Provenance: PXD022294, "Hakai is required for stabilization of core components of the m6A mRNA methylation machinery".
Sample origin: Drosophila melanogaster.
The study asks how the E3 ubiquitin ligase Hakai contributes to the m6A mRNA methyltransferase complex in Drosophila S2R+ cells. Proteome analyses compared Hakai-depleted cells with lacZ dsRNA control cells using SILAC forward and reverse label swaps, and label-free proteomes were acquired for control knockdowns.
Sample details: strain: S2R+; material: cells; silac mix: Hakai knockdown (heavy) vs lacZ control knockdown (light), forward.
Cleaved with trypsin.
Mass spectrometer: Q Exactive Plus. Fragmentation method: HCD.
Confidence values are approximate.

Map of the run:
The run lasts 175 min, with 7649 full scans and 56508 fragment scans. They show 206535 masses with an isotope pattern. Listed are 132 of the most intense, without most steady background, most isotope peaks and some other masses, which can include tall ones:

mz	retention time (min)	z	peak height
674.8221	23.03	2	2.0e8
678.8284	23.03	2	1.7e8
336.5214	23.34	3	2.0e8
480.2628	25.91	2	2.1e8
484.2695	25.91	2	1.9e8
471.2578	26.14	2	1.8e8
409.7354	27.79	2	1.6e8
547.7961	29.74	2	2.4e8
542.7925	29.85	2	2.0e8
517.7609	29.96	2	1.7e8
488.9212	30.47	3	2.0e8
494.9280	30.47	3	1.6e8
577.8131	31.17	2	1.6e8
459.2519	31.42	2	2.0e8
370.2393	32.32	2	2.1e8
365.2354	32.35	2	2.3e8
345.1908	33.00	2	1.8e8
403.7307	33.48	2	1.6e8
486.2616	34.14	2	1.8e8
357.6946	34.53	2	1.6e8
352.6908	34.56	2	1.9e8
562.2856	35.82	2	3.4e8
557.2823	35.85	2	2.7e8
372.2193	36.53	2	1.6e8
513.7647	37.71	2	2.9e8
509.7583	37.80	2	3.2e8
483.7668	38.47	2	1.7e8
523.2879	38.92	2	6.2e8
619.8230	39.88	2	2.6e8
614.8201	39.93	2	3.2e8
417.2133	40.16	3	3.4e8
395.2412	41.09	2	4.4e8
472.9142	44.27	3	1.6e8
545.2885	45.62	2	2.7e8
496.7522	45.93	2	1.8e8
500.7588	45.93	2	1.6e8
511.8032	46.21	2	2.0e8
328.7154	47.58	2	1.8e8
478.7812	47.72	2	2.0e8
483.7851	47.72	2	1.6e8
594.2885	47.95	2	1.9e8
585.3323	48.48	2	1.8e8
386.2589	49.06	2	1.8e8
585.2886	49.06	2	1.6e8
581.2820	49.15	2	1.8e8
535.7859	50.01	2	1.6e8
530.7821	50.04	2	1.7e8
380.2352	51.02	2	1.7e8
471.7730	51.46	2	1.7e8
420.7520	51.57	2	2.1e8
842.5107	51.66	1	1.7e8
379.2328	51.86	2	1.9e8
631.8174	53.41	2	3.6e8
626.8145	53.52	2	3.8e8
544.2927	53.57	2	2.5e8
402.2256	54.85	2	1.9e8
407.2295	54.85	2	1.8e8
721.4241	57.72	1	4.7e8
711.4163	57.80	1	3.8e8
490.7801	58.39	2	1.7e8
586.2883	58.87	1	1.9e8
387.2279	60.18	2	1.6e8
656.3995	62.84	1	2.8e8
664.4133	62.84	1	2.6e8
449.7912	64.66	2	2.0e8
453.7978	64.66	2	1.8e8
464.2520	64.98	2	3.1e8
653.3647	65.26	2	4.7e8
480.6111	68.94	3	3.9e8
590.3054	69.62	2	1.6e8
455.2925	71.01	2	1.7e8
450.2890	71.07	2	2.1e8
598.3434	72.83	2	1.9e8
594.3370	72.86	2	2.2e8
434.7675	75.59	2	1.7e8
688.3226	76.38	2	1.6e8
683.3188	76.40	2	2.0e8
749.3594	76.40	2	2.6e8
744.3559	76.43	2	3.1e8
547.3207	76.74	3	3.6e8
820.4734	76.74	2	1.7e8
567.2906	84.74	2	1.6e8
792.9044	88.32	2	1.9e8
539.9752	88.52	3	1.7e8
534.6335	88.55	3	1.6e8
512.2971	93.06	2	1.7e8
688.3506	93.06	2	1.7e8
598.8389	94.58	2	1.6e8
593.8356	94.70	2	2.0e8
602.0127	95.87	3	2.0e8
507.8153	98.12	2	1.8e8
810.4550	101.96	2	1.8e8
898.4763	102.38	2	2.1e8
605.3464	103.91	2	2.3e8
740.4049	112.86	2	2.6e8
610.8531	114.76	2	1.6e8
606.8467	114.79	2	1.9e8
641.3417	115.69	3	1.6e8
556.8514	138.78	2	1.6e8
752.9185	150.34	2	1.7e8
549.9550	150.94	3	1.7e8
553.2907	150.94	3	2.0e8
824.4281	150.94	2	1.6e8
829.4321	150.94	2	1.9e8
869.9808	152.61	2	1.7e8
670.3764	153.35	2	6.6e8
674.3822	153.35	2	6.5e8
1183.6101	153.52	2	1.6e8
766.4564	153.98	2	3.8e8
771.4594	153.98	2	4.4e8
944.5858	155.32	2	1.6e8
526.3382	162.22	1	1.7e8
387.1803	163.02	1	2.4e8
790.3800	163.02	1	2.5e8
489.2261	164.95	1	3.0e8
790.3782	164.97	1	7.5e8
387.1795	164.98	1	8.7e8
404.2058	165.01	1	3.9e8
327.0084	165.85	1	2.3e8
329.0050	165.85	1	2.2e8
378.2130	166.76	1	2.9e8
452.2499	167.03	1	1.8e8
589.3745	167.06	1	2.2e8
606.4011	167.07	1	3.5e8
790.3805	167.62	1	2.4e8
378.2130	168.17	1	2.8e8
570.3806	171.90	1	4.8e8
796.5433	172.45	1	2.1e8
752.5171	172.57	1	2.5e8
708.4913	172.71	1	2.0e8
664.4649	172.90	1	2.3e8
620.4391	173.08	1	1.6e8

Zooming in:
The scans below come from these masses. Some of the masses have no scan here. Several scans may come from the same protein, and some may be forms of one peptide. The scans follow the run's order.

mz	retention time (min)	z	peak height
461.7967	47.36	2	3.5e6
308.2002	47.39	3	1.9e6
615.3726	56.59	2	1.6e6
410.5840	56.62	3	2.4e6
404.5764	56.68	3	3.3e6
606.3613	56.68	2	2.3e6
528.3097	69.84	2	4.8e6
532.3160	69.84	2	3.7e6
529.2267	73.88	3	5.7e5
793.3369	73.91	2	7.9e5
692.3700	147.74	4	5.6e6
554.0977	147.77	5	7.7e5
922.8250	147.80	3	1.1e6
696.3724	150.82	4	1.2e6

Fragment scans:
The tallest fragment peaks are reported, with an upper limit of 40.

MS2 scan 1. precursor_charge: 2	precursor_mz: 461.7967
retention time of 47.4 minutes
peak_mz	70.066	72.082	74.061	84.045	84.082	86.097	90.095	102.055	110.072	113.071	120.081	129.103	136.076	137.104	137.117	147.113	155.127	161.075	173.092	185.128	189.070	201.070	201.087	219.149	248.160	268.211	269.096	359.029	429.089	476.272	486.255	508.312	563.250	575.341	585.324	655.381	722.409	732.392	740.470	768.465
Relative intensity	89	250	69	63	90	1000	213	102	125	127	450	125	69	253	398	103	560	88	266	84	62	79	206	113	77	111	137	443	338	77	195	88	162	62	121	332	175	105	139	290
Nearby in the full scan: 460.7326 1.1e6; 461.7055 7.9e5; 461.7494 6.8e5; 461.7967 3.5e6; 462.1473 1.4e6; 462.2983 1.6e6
Top hit: LR(+10.01)EVFLK(+8.01)
P(correct): 0.95
Interpreted peaks: L/I immonium at 86.10; y1 at 155.13; F immonium at 120.08; y1-H2O at 137.12; b5 at 655.38; b6 at 768.47; V immonium at 72.08; a6 at 740.47; y2 at 268.21; E immonium at 102.06; b4 at 508.31; E-H2O immonium at 84.05

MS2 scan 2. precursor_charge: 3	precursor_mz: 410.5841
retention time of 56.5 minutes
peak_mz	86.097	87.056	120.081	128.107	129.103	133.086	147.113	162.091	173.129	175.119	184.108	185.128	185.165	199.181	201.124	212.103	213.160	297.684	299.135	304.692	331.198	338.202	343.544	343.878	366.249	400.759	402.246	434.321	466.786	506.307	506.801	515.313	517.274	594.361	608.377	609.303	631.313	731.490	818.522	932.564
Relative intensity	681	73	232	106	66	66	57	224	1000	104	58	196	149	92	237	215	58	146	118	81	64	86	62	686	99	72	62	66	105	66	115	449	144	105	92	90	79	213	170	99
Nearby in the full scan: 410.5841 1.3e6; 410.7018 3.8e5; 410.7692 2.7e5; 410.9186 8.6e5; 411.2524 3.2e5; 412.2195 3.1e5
Top hit: SLPNSPSLLK(+8.01)R(+10.01)
P(correct): 0.99
Interpreted peaks: a2 at 173.13; y9^3+ at 343.88; L/I immonium at 86.10; y9^2+ at 515.31; b2 at 201.12; internal PN at 212.10; y6 at 731.49; y1 at 185.13; y7 at 818.52; internal PNS at 299.14; y9-NH3^2+ at 506.80; y8^2+ at 466.79; y8 at 932.56; y6^2+ at 366.25; N immonium at 87.06; y7-H2O^2+ at 400.76; y9-H2O^2+ at 506.31; y3 at 434.32; internal PN-CO at 184.11

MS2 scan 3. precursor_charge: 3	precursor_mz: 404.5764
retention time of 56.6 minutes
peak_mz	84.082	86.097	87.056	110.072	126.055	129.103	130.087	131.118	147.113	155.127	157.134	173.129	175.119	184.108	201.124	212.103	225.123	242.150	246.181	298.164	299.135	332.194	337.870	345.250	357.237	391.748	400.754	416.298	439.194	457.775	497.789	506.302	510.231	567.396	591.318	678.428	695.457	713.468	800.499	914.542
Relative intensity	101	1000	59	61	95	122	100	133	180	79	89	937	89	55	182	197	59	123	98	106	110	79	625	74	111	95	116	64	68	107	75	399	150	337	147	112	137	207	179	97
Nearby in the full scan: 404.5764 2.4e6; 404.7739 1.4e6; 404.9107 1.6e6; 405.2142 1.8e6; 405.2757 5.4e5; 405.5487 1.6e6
Against scan 2, this peptide measures about 18.02 Da lighter. The peaks in common include scan 2's b2. Moved by the same mass, divided by the ion's charge: scan 2's y3 to 416.30, y6 to 713.47, y6^2+ to 357.24, y7 to 800.50, y8 to 914.54.
Top hit: SLPNSPSLLKR
P(correct): 0.99
Interpreted peaks: L/I immonium at 86.10; a2 at 173.13; y9^3+ at 337.87; y9^2+ at 506.30; y6 at 713.47; internal PN at 212.10; b2 at 201.12; y7 at 800.50; y6-H2O at 695.46; y7^2+ at 400.75; y6^2+ at 357.24; internal PNS at 299.14; y8^2+ at 457.78; K-NH3 immonium at 84.08; y8 at 914.54; y7-H2O^2+ at 391.75; y1 at 175.12; y9-NH3^2+ at 497.79; y3 at 416.30; N immonium at 87.06; internal PN-CO at 184.11

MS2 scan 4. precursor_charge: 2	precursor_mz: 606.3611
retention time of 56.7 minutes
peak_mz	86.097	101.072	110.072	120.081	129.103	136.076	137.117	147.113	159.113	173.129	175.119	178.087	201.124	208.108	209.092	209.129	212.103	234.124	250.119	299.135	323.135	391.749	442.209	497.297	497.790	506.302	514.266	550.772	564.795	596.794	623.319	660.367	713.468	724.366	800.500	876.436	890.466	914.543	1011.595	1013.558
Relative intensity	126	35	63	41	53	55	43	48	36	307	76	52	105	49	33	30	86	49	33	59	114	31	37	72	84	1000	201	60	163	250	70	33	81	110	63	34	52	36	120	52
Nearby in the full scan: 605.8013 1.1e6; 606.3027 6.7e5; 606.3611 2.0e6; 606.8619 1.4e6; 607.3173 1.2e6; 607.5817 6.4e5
The same neutral mass as scan 3, at another charge and at about the same time. Recurring here: that scan's b2, y1, y6, y7, y8 and y9^2+.
Top hit: SLPNSPSLLKR
P(correct): 0.98
Interpreted peaks: y9^2+ at 506.30; a2 at 173.13; L/I immonium at 86.10; y9 at 1011.60; b2 at 201.12; internal PN at 212.10; y9-NH3^2+ at 497.79; y6 at 713.47; y1 at 175.12; y9-H2O^2+ at 497.30; y7 at 800.50; internal PNS at 299.14; y8 at 914.54; y7-H2O^2+ at 391.75

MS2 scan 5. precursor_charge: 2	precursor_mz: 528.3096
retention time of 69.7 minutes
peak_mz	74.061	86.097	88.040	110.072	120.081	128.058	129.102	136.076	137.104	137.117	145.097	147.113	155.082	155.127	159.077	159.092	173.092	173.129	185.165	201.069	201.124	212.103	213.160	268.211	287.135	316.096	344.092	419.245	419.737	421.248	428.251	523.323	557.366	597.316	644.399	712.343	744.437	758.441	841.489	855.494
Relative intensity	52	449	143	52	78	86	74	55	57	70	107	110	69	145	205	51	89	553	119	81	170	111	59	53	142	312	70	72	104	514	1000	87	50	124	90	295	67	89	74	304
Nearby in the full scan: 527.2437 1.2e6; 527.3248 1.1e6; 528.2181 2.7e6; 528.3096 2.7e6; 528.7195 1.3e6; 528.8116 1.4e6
Against scan 3, this peptide measures about 156.10 Da lighter. Recurring here: that scan's b2. Shifted by that mass, divided by the ion's charge: scan 3's y6 to 557.37 (y5 here), y7 to 644.40 (y6 here), y8 to 758.44 (y7 here), y9^2+ to 428.25 (y8^2+ here).
Top hit: SLPNSPSLLK
P(correct): 0.99
Interpreted peaks: y8^2+ at 428.25; a2 at 173.13; L/I immonium at 86.10; y8 at 855.49; b2 at 201.12; internal PN at 212.10; y1 at 147.11; y8-NH3^2+ at 419.74; y6 at 644.40; y7 at 758.44; y1-H2O at 129.10; y8-H2O^2+ at 419.25; y5 at 557.37

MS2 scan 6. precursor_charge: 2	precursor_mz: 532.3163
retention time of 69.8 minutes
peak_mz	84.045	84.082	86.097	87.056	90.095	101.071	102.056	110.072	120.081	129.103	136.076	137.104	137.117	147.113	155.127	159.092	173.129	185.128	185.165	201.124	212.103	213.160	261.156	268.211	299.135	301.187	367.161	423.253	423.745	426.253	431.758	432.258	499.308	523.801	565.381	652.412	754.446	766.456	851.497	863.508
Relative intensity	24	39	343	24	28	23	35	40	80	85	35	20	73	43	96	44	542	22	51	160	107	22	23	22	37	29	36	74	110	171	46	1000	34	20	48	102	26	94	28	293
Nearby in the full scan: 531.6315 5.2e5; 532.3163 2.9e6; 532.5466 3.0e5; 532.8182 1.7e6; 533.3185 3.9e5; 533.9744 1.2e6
Compared with scan 5, the neutral mass is about 8.01 Da heavier. Shared peaks include that scan's b2. Shifted by that mass: scan 5's y1 to 155.13, y5 to 565.38, y6 to 652.41, y7 to 766.46, y8 to 863.51.
Top hit: SLPNSPSLLK(+8.01)
P(correct): 0.99
Interpreted peaks: y8^2+ at 432.26; a2 at 173.13; L/I immonium at 86.10; y8 at 863.51; b2 at 201.12; y8-NH3^2+ at 423.75; internal PN at 212.10; y6 at 652.41; y1 at 155.13; y7 at 766.46; y8-H2O^2+ at 423.25; y1-H2O at 137.12; y5 at 565.38; internal PNS at 299.14; N immonium at 87.06; y2 at 268.21; parent-NH3^2+ at 523.80

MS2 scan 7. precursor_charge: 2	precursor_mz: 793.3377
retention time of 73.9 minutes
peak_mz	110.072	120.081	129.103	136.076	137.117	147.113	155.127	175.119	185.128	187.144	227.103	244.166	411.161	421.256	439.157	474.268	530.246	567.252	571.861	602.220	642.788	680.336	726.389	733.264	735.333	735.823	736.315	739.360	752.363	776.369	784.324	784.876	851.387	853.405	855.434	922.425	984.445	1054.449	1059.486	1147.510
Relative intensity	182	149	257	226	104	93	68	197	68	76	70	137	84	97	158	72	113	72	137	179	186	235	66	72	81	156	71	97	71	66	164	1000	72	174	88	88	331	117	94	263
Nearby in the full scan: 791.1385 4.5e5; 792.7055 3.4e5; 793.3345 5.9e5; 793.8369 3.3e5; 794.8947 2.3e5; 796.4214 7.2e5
Top hit: N(+0.98)GEHYMTSEDFVR
P(correct): 0.95
Interpreted peaks: y8 at 984.45; y9 at 1147.51; Y immonium at 136.08; y1 at 175.12; y10^2+ at 642.79; H immonium at 110.07; b5 at 602.22; y7 at 853.41; parent-H2O^2+ at 784.32; b4 at 439.16; y12^2+ at 735.82; F immonium at 120.08; y3 at 421.26; a4 at 411.16; y6-NH3 at 735.33; b6 at 733.26; y6 at 752.36

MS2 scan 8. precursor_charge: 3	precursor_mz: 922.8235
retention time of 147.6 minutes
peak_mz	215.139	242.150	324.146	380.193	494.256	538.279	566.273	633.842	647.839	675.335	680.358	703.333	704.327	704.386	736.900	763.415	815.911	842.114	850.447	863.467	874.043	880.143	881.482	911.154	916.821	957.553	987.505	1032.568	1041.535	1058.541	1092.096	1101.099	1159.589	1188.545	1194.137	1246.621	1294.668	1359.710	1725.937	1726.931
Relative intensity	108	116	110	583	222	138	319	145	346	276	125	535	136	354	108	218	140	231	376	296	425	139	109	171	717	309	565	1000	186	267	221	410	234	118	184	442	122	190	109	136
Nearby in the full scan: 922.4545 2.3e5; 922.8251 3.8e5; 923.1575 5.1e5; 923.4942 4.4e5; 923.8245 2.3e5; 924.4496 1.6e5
Top hit: ELHWHPQLPGVLLSTAHSGFNIFR(+10.01)
P(correct): 0.99
Interpreted peaks: y19^2+ at 1032.57; parent-H2O^3+ at 916.82; b3 at 380.19; y8 at 987.51; b5 at 703.33; y11 at 1246.62; y20^2+ at 1101.10; y7 at 850.45; b12^2+ at 704.39; b11^2+ at 647.84; b4 at 566.27; y16^2+ at 863.47; a5 at 675.34; y9 at 1058.54; y10 at 1159.59; y22^3+ at 842.11; y8^2+ at 494.26; y20-H2O^2+ at 1092.10; y6 at 763.42; y12 at 1359.71; b8 at 1041.54; y21^2+ at 1194.14; a4 at 538.28; y16 isotope at 1726.93; y12^2+ at 680.36; b11 at 1294.67; internal QL at 242.15; internal HW at 324.15; y16 at 1725.94; b16-H2O^2+ at 881.48; a2 at 215.14; y13^2+ at 736.90

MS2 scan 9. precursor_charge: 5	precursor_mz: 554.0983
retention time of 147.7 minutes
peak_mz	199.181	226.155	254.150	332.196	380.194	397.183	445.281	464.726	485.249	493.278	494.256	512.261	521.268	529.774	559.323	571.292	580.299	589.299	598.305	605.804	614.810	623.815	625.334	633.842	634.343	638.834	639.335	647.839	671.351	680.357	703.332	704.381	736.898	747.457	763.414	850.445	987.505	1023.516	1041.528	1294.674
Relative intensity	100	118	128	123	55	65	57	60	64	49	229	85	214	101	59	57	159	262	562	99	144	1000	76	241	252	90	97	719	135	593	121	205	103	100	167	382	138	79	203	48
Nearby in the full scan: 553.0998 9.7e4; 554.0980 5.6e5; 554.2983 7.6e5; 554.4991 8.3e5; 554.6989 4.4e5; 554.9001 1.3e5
The same neutral mass as scan 8, at another charge and at about the same time. Shared peaks include that scan's b11^2+, b12^2+, y6, y7, y8, y8^2+, y12^2+ and y13^2+.
Top hit: ELHWHPQLPGVLLSTAHSGFNIFR(+10.01)
P(correct): 0.99
Interpreted peaks: y11^2+ at 623.82; b11^2+ at 647.84; y12^2+ at 680.36; b10^2+ at 598.31; y7 at 850.45; b10-H2O^2+ at 589.30; y8^2+ at 494.26; b8^2+ at 521.27; b12^2+ at 704.38; b8 at 1041.53; y6 at 763.41; y10^2+ at 580.30; y11-H2O^2+ at 614.81; y8 at 987.51; y12-H2O^2+ at 671.35; internal PGV at 254.15; y2 at 332.20; b5 at 703.33; y13^2+ at 736.90; y9^2+ at 529.77; b11-H2O^2+ isotope at 639.34; b11-H2O^2+ at 638.83; b8-H2O^2+ at 512.26; b8-H2O at 1023.52; internal STAH at 397.18; y8-H2O^2+ at 485.25; b7^2+ at 464.73; y4 at 559.32; y3 at 445.28; y10-H2O^2+ at 571.29; b3 at 380.19; internal PQLPG at 493.28; b11 at 1294.67

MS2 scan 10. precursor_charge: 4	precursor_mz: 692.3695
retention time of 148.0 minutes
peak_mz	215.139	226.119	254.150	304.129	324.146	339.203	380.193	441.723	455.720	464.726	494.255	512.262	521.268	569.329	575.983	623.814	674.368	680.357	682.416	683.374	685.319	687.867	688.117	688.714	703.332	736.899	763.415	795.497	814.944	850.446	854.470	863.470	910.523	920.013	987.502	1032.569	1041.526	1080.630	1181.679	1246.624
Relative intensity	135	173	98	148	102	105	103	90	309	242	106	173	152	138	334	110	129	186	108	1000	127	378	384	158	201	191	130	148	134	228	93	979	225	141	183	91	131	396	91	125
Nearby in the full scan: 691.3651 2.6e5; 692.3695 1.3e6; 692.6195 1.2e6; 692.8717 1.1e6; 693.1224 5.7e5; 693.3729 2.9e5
Same neutral mass as scan 8, in a different charge state and at about the same time. Shared peaks include scan 8's y7, y8, y8^2+, y11, y12^2+, y13^2+, y16^2+ and y19^2+.
Top hit: ELHWHPQLPGVLLSTAHSGFNIFR(+10.01)
P(correct): 0.90
Interpreted peaks: y16^2+ at 863.47; parent-NH3^4+ at 688.12; parent-H2O^4+ at 687.87; y16^3+ at 575.98; b7-H2O^2+ at 455.72; b7^2+ at 464.73; y7 at 850.45; b5 at 703.33; y13^2+ at 736.90; y12^2+ at 680.36; y8 at 987.50; b8-H2O^2+ at 512.26; internal PQ at 226.12; y19^3+ at 688.71; b8^2+ at 521.27; y17^2+ at 920.01; a2 at 215.14; y15^2+ at 814.94; b8 at 1041.53; y6 at 763.42; b5-H2O at 685.32; y11 at 1246.62; y11^2+ at 623.81; y8^2+ at 494.26; internal PQL at 339.20; b3 at 380.19; internal HW at 324.15; internal PGV at 254.15; y16-H2O^2+ at 854.47; y19^2+ at 1032.57

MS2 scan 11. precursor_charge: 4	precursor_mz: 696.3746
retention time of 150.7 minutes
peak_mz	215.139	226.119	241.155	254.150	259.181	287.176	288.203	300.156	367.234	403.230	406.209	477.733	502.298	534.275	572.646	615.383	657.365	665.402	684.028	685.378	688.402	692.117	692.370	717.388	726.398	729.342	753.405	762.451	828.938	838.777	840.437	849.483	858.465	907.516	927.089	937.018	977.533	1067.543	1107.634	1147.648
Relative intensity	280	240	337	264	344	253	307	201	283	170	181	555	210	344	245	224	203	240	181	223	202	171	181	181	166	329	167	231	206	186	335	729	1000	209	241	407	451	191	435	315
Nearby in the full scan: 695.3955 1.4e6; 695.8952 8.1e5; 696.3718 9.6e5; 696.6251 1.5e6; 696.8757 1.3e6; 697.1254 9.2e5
Top hit: (+26.02)-ELHWHPQLPGVLLSTAHSGFNIFR
P(correct): 0.25
Interpreted peaks: y16^2+ at 858.47; b7^2+ at 477.73; b8^2+ at 534.28; a2 at 241.16; y7 at 840.44; b5 at 729.34; internal LPGV at 367.23; internal PGV at 254.15; y16^3+ at 572.65; y19^3+ at 685.38; b8 at 1067.54; y22^3+ at 838.78; parent-NH3^4+ isotope at 692.37; b3 at 406.21; b12^2+ at 717.39; parent-NH3^4+ at 692.12; y6 at 753.41

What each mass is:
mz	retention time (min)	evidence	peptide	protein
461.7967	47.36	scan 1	LR(+10.01)EVFLK(+8.01)	Aralar
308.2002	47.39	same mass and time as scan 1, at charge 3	LR(+10.01)EVFLK(+8.01)	Aralar
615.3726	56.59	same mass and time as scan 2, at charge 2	SLPNSPSLLK(+8.01)R(+10.01)	a variant or close relative of Aralar
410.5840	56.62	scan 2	SLPNSPSLLK(+8.01)R(+10.01)	a variant or close relative of Aralar
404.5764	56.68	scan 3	SLPNSPSLLKR	a variant or close relative of Aralar
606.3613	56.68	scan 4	SLPNSPSLLKR	a variant or close relative of Aralar
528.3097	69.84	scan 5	SLPNSPSLLK	a variant or close relative of Aralar
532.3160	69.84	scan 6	SLPNSPSLLK(+8.01)	a variant or close relative of Aralar
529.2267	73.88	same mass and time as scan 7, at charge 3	N(+0.98)GEHYMTSEDFVR	Aralar
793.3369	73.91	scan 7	N(+0.98)GEHYMTSEDFVR	Aralar
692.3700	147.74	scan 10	ELHWHPQLPGVLLSTAHSGFNIFR(+10.01)	Glutamate-rich WD repeat-containing protein 1 (Q8SYL1)
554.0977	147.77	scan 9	ELHWHPQLPGVLLSTAHSGFNIFR(+10.01)	Glutamate-rich WD repeat-containing protein 1 (Q8SYL1)
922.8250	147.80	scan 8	ELHWHPQLPGVLLSTAHSGFNIFR(+10.01)	Glutamate-rich WD repeat-containing protein 1 (Q8SYL1)
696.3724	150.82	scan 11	(+26.02)-ELHWHPQLPGVLLSTAHSGFNIFR (only a guess)	Glutamate-rich WD repeat-containing protein 1 (Q8SYL1), if the peptide is right

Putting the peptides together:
- Scans 1, 2, 3, 4, 5, 6 and 7: 4 peptides of Electrogenic aspartate/glutamate antiporter Aralar, mitochondrial (Aralar, Q9VA73) or of its close relatives.